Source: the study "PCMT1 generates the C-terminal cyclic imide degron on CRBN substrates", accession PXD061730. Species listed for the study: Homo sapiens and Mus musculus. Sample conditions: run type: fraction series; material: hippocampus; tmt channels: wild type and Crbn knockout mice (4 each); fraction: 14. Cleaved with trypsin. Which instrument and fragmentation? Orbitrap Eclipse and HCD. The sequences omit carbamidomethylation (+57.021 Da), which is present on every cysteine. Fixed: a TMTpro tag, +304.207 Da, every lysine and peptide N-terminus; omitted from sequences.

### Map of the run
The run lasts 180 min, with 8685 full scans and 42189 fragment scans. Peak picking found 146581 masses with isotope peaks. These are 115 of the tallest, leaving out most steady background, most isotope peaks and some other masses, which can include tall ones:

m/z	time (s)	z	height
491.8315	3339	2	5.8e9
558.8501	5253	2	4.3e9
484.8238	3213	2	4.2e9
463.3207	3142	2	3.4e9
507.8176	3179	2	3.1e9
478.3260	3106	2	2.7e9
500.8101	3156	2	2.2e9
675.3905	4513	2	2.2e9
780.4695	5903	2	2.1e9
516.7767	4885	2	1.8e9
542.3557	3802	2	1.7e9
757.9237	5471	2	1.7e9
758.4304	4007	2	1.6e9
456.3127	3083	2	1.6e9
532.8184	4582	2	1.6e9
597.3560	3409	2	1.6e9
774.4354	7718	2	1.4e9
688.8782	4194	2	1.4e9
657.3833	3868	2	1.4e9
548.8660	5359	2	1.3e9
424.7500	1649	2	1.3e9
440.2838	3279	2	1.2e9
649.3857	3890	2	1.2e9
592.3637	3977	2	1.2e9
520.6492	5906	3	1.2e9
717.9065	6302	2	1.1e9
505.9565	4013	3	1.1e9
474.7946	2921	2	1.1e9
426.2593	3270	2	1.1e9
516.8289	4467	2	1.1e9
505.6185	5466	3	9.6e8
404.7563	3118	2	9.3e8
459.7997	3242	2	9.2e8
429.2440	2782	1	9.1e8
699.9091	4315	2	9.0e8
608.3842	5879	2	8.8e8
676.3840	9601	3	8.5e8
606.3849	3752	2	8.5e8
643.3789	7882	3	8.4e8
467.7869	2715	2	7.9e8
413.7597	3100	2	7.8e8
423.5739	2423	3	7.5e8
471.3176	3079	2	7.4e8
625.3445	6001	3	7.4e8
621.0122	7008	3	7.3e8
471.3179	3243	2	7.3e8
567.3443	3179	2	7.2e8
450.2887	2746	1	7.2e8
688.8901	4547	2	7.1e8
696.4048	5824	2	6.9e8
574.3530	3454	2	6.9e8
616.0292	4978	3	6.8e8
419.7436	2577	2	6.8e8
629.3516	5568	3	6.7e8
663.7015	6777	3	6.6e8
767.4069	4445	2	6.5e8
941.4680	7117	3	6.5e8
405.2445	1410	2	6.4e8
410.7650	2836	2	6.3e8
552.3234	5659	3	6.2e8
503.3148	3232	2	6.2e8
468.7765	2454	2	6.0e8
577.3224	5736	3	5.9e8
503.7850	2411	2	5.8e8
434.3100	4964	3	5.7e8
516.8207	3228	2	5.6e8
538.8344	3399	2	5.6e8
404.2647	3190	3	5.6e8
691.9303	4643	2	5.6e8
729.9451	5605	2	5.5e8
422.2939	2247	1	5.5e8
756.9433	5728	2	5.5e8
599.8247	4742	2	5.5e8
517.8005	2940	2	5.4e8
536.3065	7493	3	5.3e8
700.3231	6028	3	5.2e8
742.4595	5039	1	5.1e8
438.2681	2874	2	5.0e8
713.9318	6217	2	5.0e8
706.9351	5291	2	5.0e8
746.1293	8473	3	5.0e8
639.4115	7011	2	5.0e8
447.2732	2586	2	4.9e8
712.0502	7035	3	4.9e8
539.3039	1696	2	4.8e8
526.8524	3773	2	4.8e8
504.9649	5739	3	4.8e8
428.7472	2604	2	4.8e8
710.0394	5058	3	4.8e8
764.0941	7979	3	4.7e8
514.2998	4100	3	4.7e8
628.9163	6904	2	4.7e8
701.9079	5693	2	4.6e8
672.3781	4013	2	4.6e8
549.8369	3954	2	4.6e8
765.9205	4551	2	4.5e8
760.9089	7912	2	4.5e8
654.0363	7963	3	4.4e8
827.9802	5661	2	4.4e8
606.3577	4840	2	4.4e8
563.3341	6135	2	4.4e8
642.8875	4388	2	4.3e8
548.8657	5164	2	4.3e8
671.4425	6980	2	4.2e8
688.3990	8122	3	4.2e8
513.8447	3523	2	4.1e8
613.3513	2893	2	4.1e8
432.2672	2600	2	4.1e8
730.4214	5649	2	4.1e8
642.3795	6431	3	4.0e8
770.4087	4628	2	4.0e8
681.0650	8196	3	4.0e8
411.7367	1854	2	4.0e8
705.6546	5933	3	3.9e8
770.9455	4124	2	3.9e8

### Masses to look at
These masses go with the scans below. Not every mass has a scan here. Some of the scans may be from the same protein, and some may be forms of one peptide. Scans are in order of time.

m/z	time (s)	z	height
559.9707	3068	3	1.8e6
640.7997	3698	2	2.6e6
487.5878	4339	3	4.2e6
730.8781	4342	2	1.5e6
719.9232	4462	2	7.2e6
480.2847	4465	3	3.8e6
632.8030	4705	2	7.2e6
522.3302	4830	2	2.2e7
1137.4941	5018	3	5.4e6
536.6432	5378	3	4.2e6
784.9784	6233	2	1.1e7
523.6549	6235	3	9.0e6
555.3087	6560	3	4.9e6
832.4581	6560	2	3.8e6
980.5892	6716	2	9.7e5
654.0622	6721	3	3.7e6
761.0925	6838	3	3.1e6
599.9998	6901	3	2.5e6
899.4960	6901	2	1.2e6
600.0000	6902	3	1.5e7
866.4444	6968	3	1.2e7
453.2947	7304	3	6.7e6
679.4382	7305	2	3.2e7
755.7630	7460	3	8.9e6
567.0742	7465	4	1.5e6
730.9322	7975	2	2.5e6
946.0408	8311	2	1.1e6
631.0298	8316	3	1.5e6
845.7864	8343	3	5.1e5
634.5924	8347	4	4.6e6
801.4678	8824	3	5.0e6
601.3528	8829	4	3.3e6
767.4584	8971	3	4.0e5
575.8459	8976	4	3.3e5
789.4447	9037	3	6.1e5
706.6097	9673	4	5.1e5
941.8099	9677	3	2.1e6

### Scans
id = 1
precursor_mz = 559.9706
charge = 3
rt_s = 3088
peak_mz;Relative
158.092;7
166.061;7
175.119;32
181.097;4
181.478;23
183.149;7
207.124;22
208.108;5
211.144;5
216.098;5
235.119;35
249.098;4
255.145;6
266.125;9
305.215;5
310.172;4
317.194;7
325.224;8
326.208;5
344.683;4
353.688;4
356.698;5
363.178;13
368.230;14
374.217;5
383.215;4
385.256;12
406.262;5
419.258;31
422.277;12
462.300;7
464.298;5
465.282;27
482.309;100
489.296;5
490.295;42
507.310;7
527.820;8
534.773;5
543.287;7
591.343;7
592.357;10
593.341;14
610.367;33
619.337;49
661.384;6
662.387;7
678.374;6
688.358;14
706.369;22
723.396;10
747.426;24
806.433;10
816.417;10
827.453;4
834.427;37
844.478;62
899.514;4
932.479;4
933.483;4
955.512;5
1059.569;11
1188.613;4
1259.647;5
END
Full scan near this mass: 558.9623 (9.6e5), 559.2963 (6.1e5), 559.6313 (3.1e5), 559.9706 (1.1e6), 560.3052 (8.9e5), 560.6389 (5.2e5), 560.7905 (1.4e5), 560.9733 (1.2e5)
Hits: {"NAESQPHQPPLR": 0.99}
What each peak is:
- 158.092: y1-NH3
- 175.119: y1
- 183.149: internal PL-CO
- 207.124: internal PH-CO
- 211.144: internal PL
- 216.098: internal SQ
- 235.119: internal PH
- 266.125: internal HQ
- 305.215: intact tag
- 363.178: internal QPH
- 368.230: y3-NH3
- 374.217: y6²⁺
- 385.256: y3
- 419.258: b1
- 462.300: a2
- 464.298: y4-H2O
- 465.282: y4-NH3
- 482.309: y4
- 490.295: b2
- 534.773: b7²⁺
- 591.343: a3
- 593.341: y5-NH3
- 610.367: y5
- 619.337: b3
- 678.374: a4
- 688.358: b4-H2O
- 706.369: b4
- 747.426: y6
- 806.433: a5
- 816.417: b5-H2O
- 827.453: y7-NH3
- 834.427: b5
- 844.478: y7
- 955.512: y8-NH3
- 1059.569: y9
- 1188.613: y10
- 1259.647: y11

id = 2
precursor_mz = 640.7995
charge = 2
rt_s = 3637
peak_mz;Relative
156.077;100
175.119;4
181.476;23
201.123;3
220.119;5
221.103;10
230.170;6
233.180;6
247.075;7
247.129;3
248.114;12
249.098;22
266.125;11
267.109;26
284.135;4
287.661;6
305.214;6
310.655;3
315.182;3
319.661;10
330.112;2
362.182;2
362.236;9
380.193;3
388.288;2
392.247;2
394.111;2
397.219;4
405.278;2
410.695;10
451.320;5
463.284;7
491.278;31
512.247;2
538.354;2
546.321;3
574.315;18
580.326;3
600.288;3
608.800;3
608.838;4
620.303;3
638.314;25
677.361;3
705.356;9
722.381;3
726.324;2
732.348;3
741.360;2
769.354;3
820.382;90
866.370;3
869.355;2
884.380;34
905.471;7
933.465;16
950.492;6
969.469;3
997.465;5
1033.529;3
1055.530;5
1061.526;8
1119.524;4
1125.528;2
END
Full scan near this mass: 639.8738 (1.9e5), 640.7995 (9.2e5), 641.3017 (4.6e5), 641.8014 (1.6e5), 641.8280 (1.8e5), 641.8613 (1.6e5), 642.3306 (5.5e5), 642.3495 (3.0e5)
Hits: {"GEM(ox)MDLQH": 0.99}
What each peak is:
- 156.077: y1
- 247.075: internal MD
- 248.114: y4-NH3²⁺
- 266.125: y2-H2O
- 267.109: y2-NH3
- 284.135: y2
- 305.214: intact tag
- 362.236: b1
- 380.193: y3-NH3
- 394.111: internal M(ox)MD
- 397.219: y3
- 463.284: a2
- 491.278: b2
- 512.247: y4
- 574.315: b3-CH4SO
- 608.800: parent-CH4SO²⁺
- 620.303: b3-H2O
- 638.314: b3
- 705.356: b4-CH4SO
- 726.324: y6-CH4SO
- 741.360: a4
- 769.354: b4
- 820.382: b5-CH4SO
- 866.370: b5-H2O
- 884.380: b5
- 933.465: b6-CH4SO
- 969.469: a6
- 997.465: b6
- 1061.526: b7-CH4SO
- 1125.528: b7

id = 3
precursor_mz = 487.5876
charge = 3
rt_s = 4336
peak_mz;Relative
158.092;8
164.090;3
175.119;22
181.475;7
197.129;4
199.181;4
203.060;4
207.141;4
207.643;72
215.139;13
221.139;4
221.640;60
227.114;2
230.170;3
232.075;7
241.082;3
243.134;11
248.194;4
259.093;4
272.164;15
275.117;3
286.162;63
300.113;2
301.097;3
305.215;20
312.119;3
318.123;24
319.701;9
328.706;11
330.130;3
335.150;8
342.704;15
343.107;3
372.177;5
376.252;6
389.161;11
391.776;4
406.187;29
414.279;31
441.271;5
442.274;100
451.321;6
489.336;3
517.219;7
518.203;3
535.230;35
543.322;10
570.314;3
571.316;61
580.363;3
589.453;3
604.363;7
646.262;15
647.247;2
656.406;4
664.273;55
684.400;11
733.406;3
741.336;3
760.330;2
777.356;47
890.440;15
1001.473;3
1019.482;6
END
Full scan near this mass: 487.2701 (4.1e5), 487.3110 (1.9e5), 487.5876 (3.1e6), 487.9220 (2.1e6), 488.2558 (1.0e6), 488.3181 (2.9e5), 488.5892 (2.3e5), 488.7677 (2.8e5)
Hits: {"HELLEEACR": 0.99}
What each peak is:
- 158.092: y1-NH3
- 175.119: y1
- 215.139: internal EL-CO
- 221.640: b1²⁺
- 232.075: internal AC
- 241.082: internal EE-H2O
- 243.134: internal EL
- 259.093: internal EE
- 286.162: b2²⁺
- 305.215: intact tag
- 312.119: internal EEA-H2O
- 318.123: y2-NH3
- 330.130: internal EEA
- 335.150: y2
- 342.704: b3²⁺
- 372.177: internal LEE
- 389.161: y3-NH3
- 406.187: y3
- 414.279: a1
- 442.274: b1
- 517.219: y4-H2O
- 518.203: y4-NH3
- 535.230: y4
- 543.322: a2
- 571.316: b2
- 646.262: y5-H2O
- 647.247: y5-NH3
- 656.406: a3
- 664.273: y5
- 684.400: b3
- 760.330: y6-NH3
- 777.356: y6
- 890.440: y7
- 1001.473: y8-H2O
- 1019.482: y8

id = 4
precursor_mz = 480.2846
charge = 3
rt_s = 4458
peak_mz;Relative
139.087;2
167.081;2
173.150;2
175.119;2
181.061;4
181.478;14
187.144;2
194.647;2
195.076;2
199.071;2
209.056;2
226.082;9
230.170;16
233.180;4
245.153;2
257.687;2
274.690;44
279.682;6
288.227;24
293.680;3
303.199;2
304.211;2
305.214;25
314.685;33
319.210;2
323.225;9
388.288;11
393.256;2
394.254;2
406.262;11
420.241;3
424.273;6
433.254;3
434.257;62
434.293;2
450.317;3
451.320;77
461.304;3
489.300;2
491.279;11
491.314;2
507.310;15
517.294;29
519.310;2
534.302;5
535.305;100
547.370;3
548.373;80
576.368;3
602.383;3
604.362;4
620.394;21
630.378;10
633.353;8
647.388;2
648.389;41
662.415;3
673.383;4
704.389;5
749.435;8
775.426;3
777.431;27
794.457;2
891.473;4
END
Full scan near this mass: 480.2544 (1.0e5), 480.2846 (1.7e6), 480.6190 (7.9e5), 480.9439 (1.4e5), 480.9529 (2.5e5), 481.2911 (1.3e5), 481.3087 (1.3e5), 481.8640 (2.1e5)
Hits: {"ETLENPK": 0.98}
What each peak is:
- 274.690: y2²⁺
- 305.214: intact tag
- 406.262: a1
- 434.257: b1
- 434.293: y1-NH3
- 451.320: y1
- 507.310: a2
- 517.294: b2-H2O
- 535.305: b2
- 548.373: y2
- 620.394: a3
- 630.378: b3-H2O
- 648.389: b3
- 662.415: y3
- 749.435: a4
- 777.431: b4
- 891.473: b5

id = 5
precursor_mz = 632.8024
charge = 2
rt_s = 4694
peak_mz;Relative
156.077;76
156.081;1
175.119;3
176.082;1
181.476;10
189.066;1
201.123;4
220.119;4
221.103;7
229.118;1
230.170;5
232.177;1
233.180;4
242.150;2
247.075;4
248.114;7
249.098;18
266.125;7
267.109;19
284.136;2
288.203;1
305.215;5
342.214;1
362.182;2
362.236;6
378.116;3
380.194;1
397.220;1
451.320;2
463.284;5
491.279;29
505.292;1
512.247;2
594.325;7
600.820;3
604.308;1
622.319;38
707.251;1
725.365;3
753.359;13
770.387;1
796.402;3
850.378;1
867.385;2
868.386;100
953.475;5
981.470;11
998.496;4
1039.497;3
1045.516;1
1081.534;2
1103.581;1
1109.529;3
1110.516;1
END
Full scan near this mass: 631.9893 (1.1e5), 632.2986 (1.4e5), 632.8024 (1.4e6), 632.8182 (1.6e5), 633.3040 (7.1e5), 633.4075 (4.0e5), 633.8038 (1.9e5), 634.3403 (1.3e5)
Relative to scan 2, this peptide measures about 15.99 Da lighter. Recurring here: scan 2's b1, b2, y1, y2, y3 and y4. Moved by the same mass: that scan's b3 to 622.319, b4 to 753.359, b5 to 868.386, b6 to 981.470, b7 to 1109.529.
Hits: {"GEMMDLQH": 0.99}
What each peak is:
- 156.077: y1
- 201.123: internal DL-CO
- 229.118: internal DL
- 242.150: internal LQ
- 247.075: internal MD
- 248.114: y4-NH3²⁺
- 266.125: y2-H2O
- 267.109: y2-NH3
- 284.136: y2
- 305.215: intact tag
- 362.236: b1
- 378.116: internal MMD
- 380.194: y3-NH3
- 397.220: y3
- 463.284: a2
- 491.279: b2
- 512.247: y4
- 594.325: a3
- 604.308: b3-H2O
- 622.319: b3
- 725.365: a4
- 753.359: b4
- 850.378: b5-H2O
- 868.386: b5
- 953.475: a6
- 981.470: b6
- 1081.534: a7
- 1109.529: b7

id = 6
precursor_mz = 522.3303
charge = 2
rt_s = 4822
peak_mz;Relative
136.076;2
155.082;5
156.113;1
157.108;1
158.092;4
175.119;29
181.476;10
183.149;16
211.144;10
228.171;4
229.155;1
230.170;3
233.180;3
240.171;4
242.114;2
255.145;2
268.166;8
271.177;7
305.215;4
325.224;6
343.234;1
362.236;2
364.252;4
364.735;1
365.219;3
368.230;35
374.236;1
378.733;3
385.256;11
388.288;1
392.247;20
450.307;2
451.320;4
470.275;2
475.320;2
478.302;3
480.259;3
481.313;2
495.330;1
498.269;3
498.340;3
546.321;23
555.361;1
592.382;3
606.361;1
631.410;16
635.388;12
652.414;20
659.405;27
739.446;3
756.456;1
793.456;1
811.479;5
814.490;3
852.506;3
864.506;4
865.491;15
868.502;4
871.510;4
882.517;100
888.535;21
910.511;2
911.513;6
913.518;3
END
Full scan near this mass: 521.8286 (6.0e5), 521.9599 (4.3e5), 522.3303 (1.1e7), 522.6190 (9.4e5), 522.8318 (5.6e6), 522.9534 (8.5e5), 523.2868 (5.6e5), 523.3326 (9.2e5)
Hits: {"SPGLPLR": 0.85, "SPGLPIR": 0.15}
What each peak is (top candidate):
- 157.108: y1-H2O
- 158.092: y1-NH3
- 175.119: y1
- 268.166: internal PGL
- 271.177: y2-NH3
- 305.215: intact tag
- 364.252: a1
- 365.219: internal PGLP
- 368.230: y3-NH3
- 385.256: y3
- 392.247: b1
- 478.302: internal PGLPL
- 481.313: y4-NH3
- 498.340: y4
- 546.321: b3
- 555.361: y5
- 631.410: a4
- 635.388: y6-NH3
- 652.414: y6
- 659.405: b4
- 756.456: b5

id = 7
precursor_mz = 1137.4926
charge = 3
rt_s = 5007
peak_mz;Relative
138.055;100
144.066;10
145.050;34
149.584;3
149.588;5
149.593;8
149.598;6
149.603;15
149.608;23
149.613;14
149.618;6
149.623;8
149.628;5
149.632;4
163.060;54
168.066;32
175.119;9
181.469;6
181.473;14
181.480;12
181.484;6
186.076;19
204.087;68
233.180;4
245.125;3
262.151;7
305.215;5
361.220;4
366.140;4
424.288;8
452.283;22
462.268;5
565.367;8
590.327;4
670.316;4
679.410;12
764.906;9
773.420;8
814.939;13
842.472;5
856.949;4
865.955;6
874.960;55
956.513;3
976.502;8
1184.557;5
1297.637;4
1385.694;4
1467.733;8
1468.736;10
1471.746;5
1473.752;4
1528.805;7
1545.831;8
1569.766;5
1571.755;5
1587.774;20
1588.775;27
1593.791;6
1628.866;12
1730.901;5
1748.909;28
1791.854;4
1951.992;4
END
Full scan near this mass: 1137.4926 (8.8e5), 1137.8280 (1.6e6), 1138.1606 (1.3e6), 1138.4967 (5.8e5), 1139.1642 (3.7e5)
Hits: {"FINYN(HexNAc2Hex9)QTVSR": 0.90}
What each peak is:
- 138.055: oxonium HexNAc fragment
- 144.066: oxonium HexNAc fragment
- 168.066: oxonium HexNAc-2H2O
- 175.119: y1
- 186.076: oxonium HexNAc-H2O
- 204.087: oxonium HexNAc
- 245.125: y2-NH3
- 262.151: y2
- 305.215: intact tag
- 361.220: y3
- 366.140: oxonium HexHexNAc
- 424.288: a1
- 452.283: b1
- 462.268: y4
- 565.367: b2
- 590.327: y5
- 679.410: b3
- 773.420: Y0²⁺
- 842.472: b4
- 874.960: Y1²⁺
- 956.513: b5
- 976.502: Y2²⁺
- 1545.831: Y0
- 1748.909: Y1
- 1951.992: Y2

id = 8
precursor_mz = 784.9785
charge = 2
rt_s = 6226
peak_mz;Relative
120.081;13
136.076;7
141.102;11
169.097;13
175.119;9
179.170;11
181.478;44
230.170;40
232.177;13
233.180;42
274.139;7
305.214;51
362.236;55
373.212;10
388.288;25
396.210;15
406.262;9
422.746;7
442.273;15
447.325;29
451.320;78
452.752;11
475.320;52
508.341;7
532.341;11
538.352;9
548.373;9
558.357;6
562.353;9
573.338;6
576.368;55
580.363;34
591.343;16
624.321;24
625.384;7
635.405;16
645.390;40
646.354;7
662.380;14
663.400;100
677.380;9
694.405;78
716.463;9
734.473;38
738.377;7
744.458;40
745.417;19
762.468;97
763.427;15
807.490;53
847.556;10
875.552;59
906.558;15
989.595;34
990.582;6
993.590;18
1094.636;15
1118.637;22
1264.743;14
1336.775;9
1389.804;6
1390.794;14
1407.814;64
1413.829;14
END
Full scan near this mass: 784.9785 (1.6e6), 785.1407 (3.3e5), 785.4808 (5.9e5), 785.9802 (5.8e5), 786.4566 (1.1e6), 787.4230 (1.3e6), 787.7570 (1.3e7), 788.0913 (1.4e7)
Hits: {"GLTSVINQ(deam)K": 0.99}
What each peak is:
- 305.214: intact tag
- 362.236: b1
- 447.325: a2
- 451.320: y1
- 475.320: b2
- 548.373: a3
- 558.357: b3-H2O
- 562.353: y2-H2O
- 576.368: b3
- 580.363: y2
- 635.405: a4
- 645.390: b4-H2O
- 663.400: b4
- 677.380: y3-NH3
- 694.405: y3
- 734.473: a5
- 744.458: b5-H2O
- 762.468: b5
- 807.490: y4
- 847.556: a6
- 875.552: b6
- 906.558: y5
- 989.595: b7
- 993.590: y6
- 1094.636: y7
- 1118.637: b8

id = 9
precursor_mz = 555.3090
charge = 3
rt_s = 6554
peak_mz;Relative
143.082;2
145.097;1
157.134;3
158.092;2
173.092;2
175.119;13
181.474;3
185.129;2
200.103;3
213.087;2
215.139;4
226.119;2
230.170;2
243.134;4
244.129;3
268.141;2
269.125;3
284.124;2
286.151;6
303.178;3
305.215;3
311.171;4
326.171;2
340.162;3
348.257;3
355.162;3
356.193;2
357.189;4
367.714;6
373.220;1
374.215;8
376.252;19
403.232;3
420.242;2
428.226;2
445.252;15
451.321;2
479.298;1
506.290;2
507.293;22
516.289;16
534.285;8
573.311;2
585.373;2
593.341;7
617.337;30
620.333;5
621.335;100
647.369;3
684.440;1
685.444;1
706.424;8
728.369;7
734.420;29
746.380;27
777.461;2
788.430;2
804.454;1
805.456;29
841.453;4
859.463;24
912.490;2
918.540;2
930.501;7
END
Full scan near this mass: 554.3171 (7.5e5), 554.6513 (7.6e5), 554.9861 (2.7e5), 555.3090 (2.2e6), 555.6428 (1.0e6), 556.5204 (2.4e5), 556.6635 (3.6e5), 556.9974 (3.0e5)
Hits: {"AMNLALETAAAQR": 0.99}
What each peak is:
- 143.082: internal AA
- 145.097: internal TA-CO
- 157.134: internal LA-CO
- 158.092: y1-NH3
- 173.092: internal TA
- 175.119: y1
- 185.129: internal LA
- 200.103: internal AQ
- 215.139: internal LE-CO
- 226.119: internal TAA-H2O
- 243.134: internal LE
- 244.129: internal TAA
- 286.151: y2-NH3
- 303.178: y2
- 305.215: intact tag
- 348.257: a1
- 357.189: y3-NH3
- 374.215: y3
- 376.252: b1
- 428.226: y4-NH3
- 445.252: y4
- 479.298: a2
- 507.293: b2
- 516.289: y5
- 593.341: a3
- 617.337: y6
- 621.335: b3
- 706.424: a4
- 728.369: y7-H2O
- 734.420: b4
- 746.380: y7
- 777.461: a5
- 788.430: b5-NH3
- 805.456: b5
- 841.453: y8-H2O
- 859.463: y8
- 912.490: y9-H2O
- 918.540: b6
- 930.501: y9

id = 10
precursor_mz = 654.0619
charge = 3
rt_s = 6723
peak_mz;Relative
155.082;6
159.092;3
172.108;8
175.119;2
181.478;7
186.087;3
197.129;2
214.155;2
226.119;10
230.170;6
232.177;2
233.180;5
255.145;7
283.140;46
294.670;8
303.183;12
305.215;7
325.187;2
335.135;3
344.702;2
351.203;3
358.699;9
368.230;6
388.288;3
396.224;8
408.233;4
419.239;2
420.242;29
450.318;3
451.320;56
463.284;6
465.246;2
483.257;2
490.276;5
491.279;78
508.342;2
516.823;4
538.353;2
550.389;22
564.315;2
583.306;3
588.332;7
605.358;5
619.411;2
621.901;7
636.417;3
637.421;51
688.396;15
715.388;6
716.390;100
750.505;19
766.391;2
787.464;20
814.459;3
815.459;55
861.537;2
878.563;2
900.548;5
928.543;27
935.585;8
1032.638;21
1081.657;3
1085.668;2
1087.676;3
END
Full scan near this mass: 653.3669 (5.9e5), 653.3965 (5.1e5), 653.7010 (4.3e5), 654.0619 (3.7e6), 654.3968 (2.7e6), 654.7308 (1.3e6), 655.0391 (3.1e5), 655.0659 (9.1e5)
Hits: {"DAPQVLPGQLSVK": 0.99}
What each peak is:
- 155.082: internal PG
- 186.087: internal GQ
- 226.119: internal PQ
- 283.140: internal PGQ
- 305.215: intact tag
- 325.187: internal PQV
- 396.224: internal APQV
- 420.242: b1
- 451.320: y1
- 463.284: a2
- 483.257: internal PGQLS
- 491.279: b2
- 516.823: y7²⁺
- 550.389: y2
- 588.332: b3
- 619.411: y3-H2O
- 637.421: y3
- 688.396: a4
- 716.390: b4
- 750.505: y4
- 787.464: a5
- 815.459: b5
- 861.537: y5-NH3
- 878.563: y5
- 900.548: a6
- 928.543: b6
- 935.585: y6
- 1032.638: y7

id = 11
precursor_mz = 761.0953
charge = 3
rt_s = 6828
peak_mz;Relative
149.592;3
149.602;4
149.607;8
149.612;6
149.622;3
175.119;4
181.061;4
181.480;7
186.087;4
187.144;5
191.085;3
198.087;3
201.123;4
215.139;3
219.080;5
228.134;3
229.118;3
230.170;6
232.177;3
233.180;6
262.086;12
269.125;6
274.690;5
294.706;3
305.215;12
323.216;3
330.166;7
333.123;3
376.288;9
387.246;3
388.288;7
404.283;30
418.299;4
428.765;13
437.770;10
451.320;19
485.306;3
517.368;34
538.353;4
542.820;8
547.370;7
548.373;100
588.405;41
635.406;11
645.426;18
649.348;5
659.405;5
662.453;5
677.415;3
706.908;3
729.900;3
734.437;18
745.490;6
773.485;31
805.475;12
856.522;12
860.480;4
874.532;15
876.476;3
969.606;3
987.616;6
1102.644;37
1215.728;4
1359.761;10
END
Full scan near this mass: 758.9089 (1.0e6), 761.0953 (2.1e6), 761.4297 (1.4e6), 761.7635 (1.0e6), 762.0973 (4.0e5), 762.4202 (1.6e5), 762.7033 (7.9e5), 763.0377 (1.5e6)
Hits: {"VLAGQTLDINM(ox)AGEPK": 0.99}
What each peak is:
- 186.087: internal GQ
- 187.144: internal TL-CO
- 191.085: internal M(ox)A-CO
- 201.123: internal LD-CO
- 215.139: internal TL
- 219.080: internal M(ox)A
- 228.134: internal IN
- 229.118: internal LD
- 262.086: internal NM(ox)
- 274.690: y2²⁺
- 305.215: intact tag
- 330.166: internal TLD
- 333.123: internal NM(ox)A
- 376.288: a1
- 404.283: b1
- 451.320: y1
- 517.368: b2
- 548.373: y2
- 588.405: b3
- 645.426: b4
- 659.405: y3-H2O
- 677.415: y3
- 734.437: y4
- 745.490: a5
- 773.485: b5
- 805.475: y5
- 856.522: b6-H2O
- 874.532: b6
- 969.606: b7-H2O
- 987.616: b7
- 1102.644: b8
- 1215.728: b9

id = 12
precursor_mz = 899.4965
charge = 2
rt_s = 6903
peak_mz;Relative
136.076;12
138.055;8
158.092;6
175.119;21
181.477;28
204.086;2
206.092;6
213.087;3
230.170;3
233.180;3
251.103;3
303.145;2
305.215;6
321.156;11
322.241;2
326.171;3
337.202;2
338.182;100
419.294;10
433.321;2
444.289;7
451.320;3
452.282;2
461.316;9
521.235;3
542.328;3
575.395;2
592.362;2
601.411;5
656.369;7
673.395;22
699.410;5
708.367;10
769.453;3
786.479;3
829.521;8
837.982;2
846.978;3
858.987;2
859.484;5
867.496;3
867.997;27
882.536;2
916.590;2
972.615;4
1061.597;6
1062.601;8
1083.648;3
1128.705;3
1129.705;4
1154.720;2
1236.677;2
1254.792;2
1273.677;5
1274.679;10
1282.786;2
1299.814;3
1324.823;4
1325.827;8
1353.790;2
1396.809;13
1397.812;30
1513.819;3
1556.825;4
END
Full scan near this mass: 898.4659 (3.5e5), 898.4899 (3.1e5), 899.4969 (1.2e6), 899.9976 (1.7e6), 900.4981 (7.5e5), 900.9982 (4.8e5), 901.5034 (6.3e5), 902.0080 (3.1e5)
Hits: {"RPDLLTM(ox)VVDYR": 0.90}
What each peak is:
- 136.076: Y immonium
- 158.092: y1-NH3
- 175.119: y1
- 213.087: internal PD
- 305.215: intact tag
- 321.156: y2-NH3
- 326.171: internal PDL
- 338.182: y2
- 433.321: a1
- 461.316: b1
- 656.369: b3-NH3
- 673.395: b3
- 769.453: b4-NH3
- 786.479: b4
- 867.496: parent-CH4SO²⁺
- 882.536: b5-NH3
- 1061.597: y9-CH4SO
- 1083.648: b7-CH4SO
- 1273.677: y11-CH4SO
- 1396.809: b10-CH4SO

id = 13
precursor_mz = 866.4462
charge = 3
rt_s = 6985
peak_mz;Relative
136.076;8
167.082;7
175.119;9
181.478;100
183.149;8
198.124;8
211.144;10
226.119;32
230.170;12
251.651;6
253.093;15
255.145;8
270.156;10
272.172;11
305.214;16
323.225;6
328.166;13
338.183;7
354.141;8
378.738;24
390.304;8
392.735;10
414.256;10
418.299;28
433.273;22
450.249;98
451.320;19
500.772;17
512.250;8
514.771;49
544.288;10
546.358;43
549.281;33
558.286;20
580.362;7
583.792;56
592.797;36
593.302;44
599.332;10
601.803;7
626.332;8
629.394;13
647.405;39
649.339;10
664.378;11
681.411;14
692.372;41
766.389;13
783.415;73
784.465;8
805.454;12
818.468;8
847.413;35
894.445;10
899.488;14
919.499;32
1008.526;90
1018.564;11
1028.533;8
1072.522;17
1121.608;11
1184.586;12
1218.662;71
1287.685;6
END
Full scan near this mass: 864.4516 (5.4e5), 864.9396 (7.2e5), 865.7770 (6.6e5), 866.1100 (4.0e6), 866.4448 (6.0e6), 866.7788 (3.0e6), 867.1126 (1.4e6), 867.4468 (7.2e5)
Hits: {"LQTHDESSLPLPQPSPFM(ox)PR": 0.99}
What each peak is:
- 175.119: y1
- 255.145: y2-NH3
- 272.172: y2
- 305.214: intact tag
- 354.141: internal THD
- 390.304: a1
- 392.735: b4²⁺
- 418.299: b1
- 450.249: b5²⁺
- 514.771: b6²⁺
- 546.358: b2
- 549.281: b7-H2O²⁺
- 558.286: b7²⁺
- 592.797: b8-H2O²⁺
- 599.332: y5-CH4SO
- 601.803: b8²⁺
- 629.394: b3-H2O
- 647.405: b3
- 649.339: b9-H2O²⁺
- 783.415: y7-CH4SO
- 784.465: b4
- 847.413: y7
- 899.488: b5
- 1008.526: y9-CH4SO
- 1028.533: b6
- 1072.522: y9
- 1121.608: y10-CH4SO
- 1184.586: b8-H2O
- 1218.662: y11-CH4SO
Probable second peptide in the scan: QCVINVPSLCGMDHTEK (3+, m/z 866.11): y1 451.320, y2 580.362, b2 593.302, y3 681.411, b3 692.372, b4 805.454, y4 818.468, b5 919.499, b6 1018.564

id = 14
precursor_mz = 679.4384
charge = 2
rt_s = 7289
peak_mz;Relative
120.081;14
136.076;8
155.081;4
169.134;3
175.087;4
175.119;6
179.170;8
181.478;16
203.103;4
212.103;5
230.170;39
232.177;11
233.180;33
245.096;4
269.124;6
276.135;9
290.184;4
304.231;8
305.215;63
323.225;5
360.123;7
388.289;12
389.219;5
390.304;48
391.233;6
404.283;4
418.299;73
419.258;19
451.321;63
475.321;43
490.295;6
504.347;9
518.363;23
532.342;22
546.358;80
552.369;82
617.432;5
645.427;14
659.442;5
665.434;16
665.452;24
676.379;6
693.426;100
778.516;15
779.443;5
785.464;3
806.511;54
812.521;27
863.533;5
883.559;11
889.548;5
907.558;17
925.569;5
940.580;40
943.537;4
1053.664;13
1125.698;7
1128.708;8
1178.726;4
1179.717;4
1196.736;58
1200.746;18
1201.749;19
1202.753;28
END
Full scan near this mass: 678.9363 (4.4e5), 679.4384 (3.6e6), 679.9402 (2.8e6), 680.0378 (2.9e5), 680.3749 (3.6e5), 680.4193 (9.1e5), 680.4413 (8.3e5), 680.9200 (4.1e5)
Hits: {"LGAFITK": 0.95}
What each peak is:
- 120.081: F immonium
- 276.135: internal GAF
- 305.215: intact tag
- 389.219: internal GAFI
- 390.304: a1
- 418.299: b1
- 451.321: y1
- 475.321: b2
- 518.363: a3
- 546.358: b3
- 552.369: y2
- 665.434: a4
- 665.452: y3
- 693.426: b4
- 778.516: a5
- 806.511: b5
- 812.521: y4
- 883.559: y5
- 889.548: b6-H2O
- 907.558: b6
- 940.580: y6

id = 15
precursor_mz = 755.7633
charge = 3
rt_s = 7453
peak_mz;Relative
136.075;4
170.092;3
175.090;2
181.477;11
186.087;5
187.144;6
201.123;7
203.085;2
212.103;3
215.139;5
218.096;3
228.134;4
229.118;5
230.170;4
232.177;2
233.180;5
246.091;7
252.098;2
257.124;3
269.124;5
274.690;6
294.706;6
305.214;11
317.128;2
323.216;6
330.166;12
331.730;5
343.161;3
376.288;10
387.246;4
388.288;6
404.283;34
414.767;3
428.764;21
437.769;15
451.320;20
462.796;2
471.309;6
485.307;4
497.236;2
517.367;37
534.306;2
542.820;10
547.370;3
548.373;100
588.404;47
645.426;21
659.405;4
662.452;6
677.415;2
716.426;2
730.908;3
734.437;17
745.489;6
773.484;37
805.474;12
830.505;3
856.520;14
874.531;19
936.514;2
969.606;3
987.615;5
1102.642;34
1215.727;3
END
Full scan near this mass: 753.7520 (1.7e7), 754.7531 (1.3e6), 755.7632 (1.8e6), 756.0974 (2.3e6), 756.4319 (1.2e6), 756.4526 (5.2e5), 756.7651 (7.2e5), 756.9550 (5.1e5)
Relative to scan 11, this peptide measures about 16.00 Da lighter. Recurring here: that scan's b8, b9, y1, y2, y2²⁺, y3, y4 and y5.
Hits: {"VLAGQTLDINMAGEPK": 0.99}
What each peak is:
- 175.090: internal MA-CO
- 186.087: internal GQ
- 187.144: internal TL-CO
- 201.123: internal LD-CO
- 203.085: internal MA
- 215.139: internal TL
- 218.096: internal NM-CO
- 228.134: internal IN
- 229.118: internal LD
- 246.091: internal NM
- 257.124: internal AGQ
- 274.690: y2²⁺
- 305.214: intact tag
- 317.128: internal NMA
- 330.166: internal TLD
- 343.161: internal DIN
- 376.288: a1
- 404.283: b1
- 451.320: y1
- 517.367: b2
- 548.373: y2
- 588.404: b3
- 645.426: b4
- 659.405: y3-H2O
- 677.415: y3
- 716.426: y4-H2O
- 734.437: y4
- 745.489: a5
- 773.484: b5
- 805.474: y5
- 856.520: b6-H2O
- 874.531: b6
- 936.514: y6
- 969.606: b7-H2O
- 987.615: b7
- 1102.642: b8
- 1215.727: b9

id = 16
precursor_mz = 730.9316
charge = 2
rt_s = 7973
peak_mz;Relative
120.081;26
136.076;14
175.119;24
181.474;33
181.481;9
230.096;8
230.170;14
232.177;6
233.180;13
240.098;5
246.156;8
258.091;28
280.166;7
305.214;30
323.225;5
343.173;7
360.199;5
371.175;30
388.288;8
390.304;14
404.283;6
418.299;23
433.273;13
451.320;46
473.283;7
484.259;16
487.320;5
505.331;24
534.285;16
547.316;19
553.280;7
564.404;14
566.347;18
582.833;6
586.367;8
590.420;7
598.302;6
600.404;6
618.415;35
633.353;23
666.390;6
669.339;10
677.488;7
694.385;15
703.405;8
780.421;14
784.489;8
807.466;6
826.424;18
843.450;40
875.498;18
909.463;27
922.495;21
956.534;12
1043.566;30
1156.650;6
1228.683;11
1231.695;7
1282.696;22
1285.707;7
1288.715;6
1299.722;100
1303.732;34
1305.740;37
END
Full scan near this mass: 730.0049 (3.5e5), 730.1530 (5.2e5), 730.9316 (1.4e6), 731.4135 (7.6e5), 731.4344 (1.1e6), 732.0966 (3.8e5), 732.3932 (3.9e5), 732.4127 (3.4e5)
Hits: {"LSLPCILNAR": 0.99}
What each peak is:
- 175.119: y1
- 246.156: y2
- 305.214: intact tag
- 343.173: y3-NH3
- 360.199: y3
- 371.175: internal LPC
- 390.304: a1
- 418.299: b1
- 473.283: y4
- 484.259: internal LPCI
- 487.320: b2-H2O
- 505.331: b2
- 586.367: y5
- 590.420: a3
- 598.302: internal PCILN
- 600.404: b3-H2O
- 618.415: b3
- 669.339: internal PCILNA
- 826.424: y7-NH3
- 843.450: y7
- 875.498: b5
- 956.534: y8
- 1043.566: y9

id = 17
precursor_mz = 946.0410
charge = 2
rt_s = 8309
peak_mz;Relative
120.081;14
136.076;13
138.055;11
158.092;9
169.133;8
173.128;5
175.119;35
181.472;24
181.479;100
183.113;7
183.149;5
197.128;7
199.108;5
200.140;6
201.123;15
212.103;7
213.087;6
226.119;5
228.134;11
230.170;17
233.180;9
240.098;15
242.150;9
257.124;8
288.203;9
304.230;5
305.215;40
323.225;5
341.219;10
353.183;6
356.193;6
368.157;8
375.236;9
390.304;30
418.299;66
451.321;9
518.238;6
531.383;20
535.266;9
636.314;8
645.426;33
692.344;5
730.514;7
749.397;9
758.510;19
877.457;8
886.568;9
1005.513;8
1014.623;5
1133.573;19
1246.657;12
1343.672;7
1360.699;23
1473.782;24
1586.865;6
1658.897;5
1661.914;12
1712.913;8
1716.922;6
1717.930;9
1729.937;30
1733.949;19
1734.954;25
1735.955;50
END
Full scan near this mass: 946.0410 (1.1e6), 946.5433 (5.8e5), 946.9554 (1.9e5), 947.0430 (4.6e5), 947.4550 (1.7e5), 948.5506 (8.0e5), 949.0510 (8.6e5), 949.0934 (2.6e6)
Hits: {"LLNIQQQLTCSLR": 0.99}
What each peak is:
- 158.092: y1-NH3
- 173.128: internal SL-CO
- 175.119: y1
- 183.113: internal SL-H2O
- 200.140: internal LN-CO
- 201.123: internal SL
- 228.134: internal LN
- 242.150: internal IQ
- 257.124: internal QQ
- 288.203: y2
- 305.215: intact tag
- 341.219: internal LNI
- 356.193: internal NIQ
- 375.236: y3
- 390.304: a1
- 418.299: b1
- 518.238: y4-NH3
- 531.383: b2
- 535.266: y4
- 636.314: y5
- 645.426: b3
- 730.514: a4
- 749.397: y6
- 758.510: b4
- 877.457: y7
- 886.568: b5
- 1005.513: y8
- 1014.623: b6
- 1133.573: y9
- 1246.657: y10
- 1343.672: y11-NH3
- 1360.699: y11
- 1473.782: y12
- 1586.865: b11-NH3

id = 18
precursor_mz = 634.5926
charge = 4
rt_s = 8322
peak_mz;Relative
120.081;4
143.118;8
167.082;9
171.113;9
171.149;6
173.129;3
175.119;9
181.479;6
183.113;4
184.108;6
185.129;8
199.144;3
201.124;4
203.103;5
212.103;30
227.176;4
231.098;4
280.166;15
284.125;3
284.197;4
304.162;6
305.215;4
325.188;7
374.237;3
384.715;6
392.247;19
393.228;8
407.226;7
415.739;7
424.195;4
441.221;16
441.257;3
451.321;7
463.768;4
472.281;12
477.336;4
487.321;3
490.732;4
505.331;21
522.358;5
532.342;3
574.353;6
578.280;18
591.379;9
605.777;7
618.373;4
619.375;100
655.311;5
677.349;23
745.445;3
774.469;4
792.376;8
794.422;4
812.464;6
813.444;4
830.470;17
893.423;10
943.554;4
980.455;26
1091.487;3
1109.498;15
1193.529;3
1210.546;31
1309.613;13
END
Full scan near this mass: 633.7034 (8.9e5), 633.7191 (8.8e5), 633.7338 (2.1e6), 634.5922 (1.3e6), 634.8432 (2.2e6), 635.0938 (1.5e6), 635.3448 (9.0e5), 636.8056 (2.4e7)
Hits: {"SLNPNLLAVVTESTDVHHER": 0.99}
What each peak is:
- 143.118: internal AV-CO
- 171.113: internal AV
- 171.149: internal VV-CO
- 173.129: internal VT-CO
- 175.119: y1
- 183.113: internal VT-H2O
- 184.108: internal NP-CO
- 185.129: internal LA
- 199.144: internal VV
- 201.124: internal VT
- 203.103: internal TE-CO
- 212.103: internal NP
- 227.176: internal LL
- 231.098: internal TE
- 284.197: internal LAV
- 304.162: y2
- 305.215: intact tag
- 325.188: internal LNP
- 392.247: b1
- 424.195: y3-NH3
- 441.221: y3
- 477.336: a2
- 487.321: b2-H2O
- 490.732: y8²⁺
- 505.331: b2
- 578.280: y4
- 591.379: a3
- 605.777: y10²⁺
- 619.375: b3
- 655.311: y11²⁺
- 677.349: y5
- 792.376: y6
- 812.464: b5-H2O
- 813.444: b5-NH3
- 830.470: b5
- 893.423: y7
- 943.554: b6
- 980.455: y8
- 1091.487: y9-H2O
- 1109.498: y9
- 1193.529: y10-NH3
- 1210.546: y10
- 1309.613: y11

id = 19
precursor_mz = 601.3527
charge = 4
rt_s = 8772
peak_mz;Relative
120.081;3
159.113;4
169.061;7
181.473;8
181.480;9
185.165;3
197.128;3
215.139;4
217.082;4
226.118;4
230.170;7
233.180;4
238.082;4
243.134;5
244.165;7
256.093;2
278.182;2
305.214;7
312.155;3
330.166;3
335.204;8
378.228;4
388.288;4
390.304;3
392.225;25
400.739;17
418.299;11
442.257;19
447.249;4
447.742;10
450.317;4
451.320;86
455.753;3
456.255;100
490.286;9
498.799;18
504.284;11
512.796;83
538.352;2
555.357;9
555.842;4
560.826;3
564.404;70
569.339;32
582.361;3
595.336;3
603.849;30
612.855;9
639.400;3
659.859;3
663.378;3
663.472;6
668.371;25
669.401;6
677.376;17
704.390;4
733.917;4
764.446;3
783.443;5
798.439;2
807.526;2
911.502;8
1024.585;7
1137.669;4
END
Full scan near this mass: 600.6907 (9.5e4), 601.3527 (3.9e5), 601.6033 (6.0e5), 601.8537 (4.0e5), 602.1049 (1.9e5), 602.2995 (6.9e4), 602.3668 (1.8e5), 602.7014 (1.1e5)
Hits: {"LHNNQLISELEGSVIK": 0.99}
What each peak is:
- 215.139: internal EL-CO
- 217.082: internal SE
- 243.134: internal EL
- 278.182: b2²⁺
- 305.214: intact tag
- 312.155: internal ISE-H2O
- 330.166: internal ISE
- 335.204: b3²⁺
- 390.304: a1
- 392.225: b4²⁺
- 418.299: b1
- 447.249: b5-H2O²⁺
- 447.742: b5-NH3²⁺
- 451.320: y1
- 456.255: b5²⁺
- 504.284: b6-NH3²⁺
- 512.796: b6²⁺
- 555.357: b2
- 560.826: b7-NH3²⁺
- 564.404: y2
- 569.339: b7²⁺
- 603.849: b8-H2O²⁺
- 612.855: b8²⁺
- 663.472: y3
- 668.371: b9-H2O²⁺
- 669.401: b3
- 677.376: b9²⁺
- 733.917: b10²⁺
- 783.443: b4
- 798.439: b11²⁺
- 807.526: y5
- 911.502: b5
- 1024.585: b6
- 1137.669: b7

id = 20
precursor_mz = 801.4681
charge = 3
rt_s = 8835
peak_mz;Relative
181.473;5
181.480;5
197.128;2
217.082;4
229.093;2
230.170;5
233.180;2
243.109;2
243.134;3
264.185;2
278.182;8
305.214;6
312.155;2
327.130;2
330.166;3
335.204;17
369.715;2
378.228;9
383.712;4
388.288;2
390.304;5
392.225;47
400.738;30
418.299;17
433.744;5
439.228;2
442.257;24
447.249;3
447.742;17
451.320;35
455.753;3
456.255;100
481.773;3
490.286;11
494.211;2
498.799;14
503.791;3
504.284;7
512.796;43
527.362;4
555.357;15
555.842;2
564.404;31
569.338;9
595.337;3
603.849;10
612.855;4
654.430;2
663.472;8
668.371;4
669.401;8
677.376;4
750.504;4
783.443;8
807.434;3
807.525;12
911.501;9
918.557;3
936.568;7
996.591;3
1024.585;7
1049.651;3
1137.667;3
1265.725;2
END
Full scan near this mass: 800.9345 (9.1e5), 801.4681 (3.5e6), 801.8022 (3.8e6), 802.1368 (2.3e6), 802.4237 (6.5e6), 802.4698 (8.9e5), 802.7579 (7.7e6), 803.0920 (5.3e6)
Same neutral mass as scan 19, in a different charge state. Recurring here: that scan's b7, b7²⁺, b8²⁺, b9²⁺, y1, y2, y3 and y5.
Hits: {"LHNNQLISELEGSVIK": 0.99}
What each peak is:
- 217.082: internal SE
- 229.093: internal NN
- 243.109: internal NQ
- 243.134: internal EL
- 278.182: b2²⁺
- 305.214: intact tag
- 312.155: internal ISE-H2O
- 330.166: internal ISE
- 335.204: b3²⁺
- 383.712: b4-NH3²⁺
- 390.304: a1
- 392.225: b4²⁺
- 418.299: b1
- 447.249: b5-H2O²⁺
- 447.742: b5-NH3²⁺
- 451.320: y1
- 456.255: b5²⁺
- 494.211: internal HNNQ
- 503.791: b6-H2O²⁺
- 504.284: b6-NH3²⁺
- 512.796: b6²⁺
- 527.362: a2
- 555.357: b2
- 564.404: y2
- 569.338: b7²⁺
- 603.849: b8-H2O²⁺
- 612.855: b8²⁺
- 663.472: y3
- 668.371: b9-H2O²⁺
- 669.401: b3
- 677.376: b9²⁺
- 750.504: y4
- 783.443: b4
- 807.525: y5
- 911.501: b5
- 918.557: y6-H2O
- 936.568: y6
- 996.591: a6
- 1024.585: b6
- 1049.651: y7
- 1137.667: b7
- 1265.725: y9

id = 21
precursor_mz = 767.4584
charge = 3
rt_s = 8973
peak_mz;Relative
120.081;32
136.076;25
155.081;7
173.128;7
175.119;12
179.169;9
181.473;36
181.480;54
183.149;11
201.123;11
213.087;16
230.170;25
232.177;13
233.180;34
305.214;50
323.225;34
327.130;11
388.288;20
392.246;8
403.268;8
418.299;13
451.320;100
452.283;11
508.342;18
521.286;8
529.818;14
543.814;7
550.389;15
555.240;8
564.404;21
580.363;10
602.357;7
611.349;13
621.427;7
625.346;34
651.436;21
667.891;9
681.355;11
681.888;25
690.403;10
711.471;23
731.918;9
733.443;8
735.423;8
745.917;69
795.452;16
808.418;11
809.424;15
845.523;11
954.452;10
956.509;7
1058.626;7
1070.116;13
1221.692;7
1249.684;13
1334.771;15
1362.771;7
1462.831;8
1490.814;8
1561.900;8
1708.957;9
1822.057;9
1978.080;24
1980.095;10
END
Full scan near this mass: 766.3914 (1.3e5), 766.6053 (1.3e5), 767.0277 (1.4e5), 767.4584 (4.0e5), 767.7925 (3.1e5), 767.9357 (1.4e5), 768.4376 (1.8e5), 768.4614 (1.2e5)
Hits: {"GTRPEQLYIQVFLK": 0.99}
What each peak is:
- 120.081: F immonium
- 136.076: Y immonium
- 305.214: intact tag
- 451.320: y1
- 543.814: b7²⁺
- 564.404: y2
- 602.357: b3-NH3
- 625.346: b8²⁺
- 681.888: b9²⁺
- 711.471: y3
- 745.917: b10²⁺
- 795.452: b11²⁺
- 956.509: b6-NH3
- 1221.692: a8
- 1249.684: b8
- 1334.771: a9
- 1362.771: b9
- 1462.831: a10
- 1490.814: b10

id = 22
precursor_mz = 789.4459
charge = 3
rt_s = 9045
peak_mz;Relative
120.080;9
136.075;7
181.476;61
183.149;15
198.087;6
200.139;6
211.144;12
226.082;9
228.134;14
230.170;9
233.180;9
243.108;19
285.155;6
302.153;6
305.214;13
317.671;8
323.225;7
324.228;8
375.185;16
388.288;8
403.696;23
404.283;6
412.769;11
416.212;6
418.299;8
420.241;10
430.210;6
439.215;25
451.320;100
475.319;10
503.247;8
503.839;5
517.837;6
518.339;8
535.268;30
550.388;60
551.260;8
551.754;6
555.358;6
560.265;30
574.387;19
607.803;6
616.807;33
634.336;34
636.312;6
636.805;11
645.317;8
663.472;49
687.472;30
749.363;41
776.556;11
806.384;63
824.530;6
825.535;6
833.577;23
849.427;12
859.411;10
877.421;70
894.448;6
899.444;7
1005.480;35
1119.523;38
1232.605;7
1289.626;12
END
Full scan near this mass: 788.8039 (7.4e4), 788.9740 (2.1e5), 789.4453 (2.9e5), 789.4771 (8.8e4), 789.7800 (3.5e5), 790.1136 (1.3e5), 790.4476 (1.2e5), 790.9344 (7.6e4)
Hits: {"DDVDGAQNIGMLGILVK": 0.99}
What each peak is:
- 200.139: internal NI-CO
- 228.134: internal NI
- 243.108: internal QN
- 285.155: internal NIG
- 302.153: internal IGM
- 305.214: intact tag
- 420.241: b1
- 451.320: y1
- 535.268: b2
- 550.388: y2
- 634.336: b3
- 663.472: y3
- 749.363: b4
- 776.556: y4
- 806.384: b5
- 833.577: y5
- 849.427: a6
- 859.411: b6-H2O
- 877.421: b6
- 1005.480: b7
- 1119.523: b8
- 1232.605: b9
- 1289.626: b10

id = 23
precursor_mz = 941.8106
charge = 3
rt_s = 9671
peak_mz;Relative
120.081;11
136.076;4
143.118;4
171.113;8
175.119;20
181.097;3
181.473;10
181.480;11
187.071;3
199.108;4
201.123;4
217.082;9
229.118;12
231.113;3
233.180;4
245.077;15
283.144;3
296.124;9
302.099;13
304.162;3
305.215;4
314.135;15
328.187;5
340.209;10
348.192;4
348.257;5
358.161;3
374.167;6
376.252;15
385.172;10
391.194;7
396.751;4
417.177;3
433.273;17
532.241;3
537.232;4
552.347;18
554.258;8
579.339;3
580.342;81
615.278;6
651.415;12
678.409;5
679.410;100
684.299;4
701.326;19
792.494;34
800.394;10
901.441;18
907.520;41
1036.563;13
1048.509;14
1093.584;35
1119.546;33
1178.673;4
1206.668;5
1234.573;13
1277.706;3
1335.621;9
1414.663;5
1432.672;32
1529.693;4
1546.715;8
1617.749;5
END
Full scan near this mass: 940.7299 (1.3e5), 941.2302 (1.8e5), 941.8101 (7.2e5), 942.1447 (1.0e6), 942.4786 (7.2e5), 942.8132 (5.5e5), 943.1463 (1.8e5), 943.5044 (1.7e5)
Hits: {"AGFVLDEGLANPTDAFTVFYSER": 0.99}
What each peak is:
- 120.081: F immonium
- 136.076: Y immonium
- 143.118: internal GL-CO
- 171.113: internal GL
- 175.119: y1
- 181.097: internal PT-H2O
- 187.071: internal EG
- 199.108: internal PT
- 201.123: internal TV
- 217.082: internal TD
- 229.118: internal LD
- 245.077: internal DE
- 296.124: internal PTD-H2O
- 302.099: internal DEG
- 304.162: y2
- 305.215: intact tag
- 314.135: internal PTD
- 328.187: internal VLD
- 348.192: internal FTV
- 348.257: a1
- 358.161: internal LDE
- 374.167: y3-NH3
- 376.252: b1
- 385.172: internal PTDA
- 391.194: y3
- 433.273: b2
- 532.241: internal PTDAF
- 537.232: y4-NH3
- 552.347: a3
- 554.258: y4
- 580.342: b3
- 651.415: a4
- 679.410: b4
- 684.299: y5-NH3
- 701.326: y5
- 792.494: b5
- 800.394: y6
- 901.441: y7
- 907.520: b6
- 1036.563: b7
- 1048.509: y8
- 1093.584: b8
- 1119.546: y9
- 1178.673: a9
- 1206.668: b9
- 1234.573: y10
- 1277.706: b10
- 1335.621: y11
- 1414.663: y12-H2O
- 1432.672: y12
- 1529.693: y13-NH3
- 1546.715: y13
- 1617.749: y14

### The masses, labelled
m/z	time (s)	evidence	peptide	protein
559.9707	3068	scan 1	NAESQPHQPPLR	a variant or close relative of Rims1
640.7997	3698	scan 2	GEM(ox)MDLQH	Ldhb (or a close relative)
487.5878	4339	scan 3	HELLEEACR	Ppfia3
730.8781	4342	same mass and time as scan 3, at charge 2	HELLEEACR	Ppfia3
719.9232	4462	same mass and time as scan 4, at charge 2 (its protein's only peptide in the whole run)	ETLENPK	Cdh13 (rests on one peptide)
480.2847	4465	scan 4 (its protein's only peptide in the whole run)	ETLENPK	Cdh13 (rests on one peptide)
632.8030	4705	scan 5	GEMMDLQH	Ldhb (or a close relative)
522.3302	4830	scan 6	SPGLPLR	Ppfia3 (or a close relative)
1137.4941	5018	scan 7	FINYN(HexNAc2Hex9)QTVSR	Emc1
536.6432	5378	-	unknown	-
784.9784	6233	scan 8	GLTSVINQ(deam)K	Ldhb
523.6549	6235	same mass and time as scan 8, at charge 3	GLTSVINQ(deam)K	Ldhb
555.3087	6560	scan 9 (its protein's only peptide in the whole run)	AMNLALETAAAQR	Dlgap2 (rests on one peptide)
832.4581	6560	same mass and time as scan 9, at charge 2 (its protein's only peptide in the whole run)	AMNLALETAAAQR	Dlgap2 (rests on one peptide)
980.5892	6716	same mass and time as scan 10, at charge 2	DAPQVLPGQLSVK	Rims1
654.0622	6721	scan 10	DAPQVLPGQLSVK	Rims1
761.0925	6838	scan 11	VLAGQTLDINM(ox)AGEPK	RALY
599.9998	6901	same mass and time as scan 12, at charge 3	RPDLLTM(ox)VVDYR	Pea15
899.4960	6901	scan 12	RPDLLTM(ox)VVDYR	Pea15
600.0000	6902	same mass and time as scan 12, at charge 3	RPDLLTM(ox)VVDYR	Pea15
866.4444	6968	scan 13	LQTHDESSLPLPQPSPFM(ox)PR	Rims1
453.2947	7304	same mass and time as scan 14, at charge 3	LGAFITK	Rims1 (or a close relative)
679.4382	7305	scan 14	LGAFITK	Rims1 (or a close relative)
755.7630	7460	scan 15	VLAGQTLDINMAGEPK	RALY
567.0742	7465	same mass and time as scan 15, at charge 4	VLAGQTLDINMAGEPK	RALY
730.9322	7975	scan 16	LSLPCILNAR	Ldhb
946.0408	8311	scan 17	LLNIQQQLTCSLR	Specc1
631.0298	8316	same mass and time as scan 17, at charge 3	LLNIQQQLTCSLR	Specc1
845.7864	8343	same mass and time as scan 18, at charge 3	SLNPNLLAVVTESTDVHHER	Emc1
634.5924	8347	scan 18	SLNPNLLAVVTESTDVHHER	Emc1
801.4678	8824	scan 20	LHNNQLISELEGSVIK	Specc1
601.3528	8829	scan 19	LHNNQLISELEGSVIK	Specc1
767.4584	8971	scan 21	GTRPEQLYIQVFLK	Emc1
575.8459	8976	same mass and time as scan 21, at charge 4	GTRPEQLYIQVFLK	Emc1
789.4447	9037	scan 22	DDVDGAQNIGMLGILVK	Hdhd2
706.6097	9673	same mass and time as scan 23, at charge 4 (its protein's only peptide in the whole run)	AGFVLDEGLANPTDAFTVFYSER	Acy1 (rests on one peptide)
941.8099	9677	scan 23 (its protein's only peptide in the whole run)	AGFVLDEGLANPTDAFTVFYSER	Acy1 (rests on one peptide)

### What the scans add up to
- Scans 1, 10, 13 and 14: 4 peptides of Regulating synaptic membrane exocytosis protein 1 (Rims1, Q99NE5) or of its close relatives.
- Scans 2, 5, 8 and 16: 3 peptides of L-lactate dehydrogenase B chain (Ldhb, P16125). These scans cover residues 61-68 and 290-308 of its 334 residues. 1 of the peptides could also come from a close relative.
- Scans 3 and 6: 2 peptides of Liprin-alpha-3 (Ppfia3, P60469). These scans cover residues 822-830 and 1164-1170 of its 1194 residues. 1 of the peptides could also come from a close relative.
- Scans 7, 18 and 21: 3 peptides of ER membrane protein complex subunit 1 (Emc1, Q8C7X2). These scans cover residues 400-413, 739-758 and 913-922 of its 997 residues.
- Scans 17, 19 and 20: 2 peptides of Cytospin-B (Specc1, Q5SXY1). These scans cover residues 483-495 and 680-695 of its 1067 residues.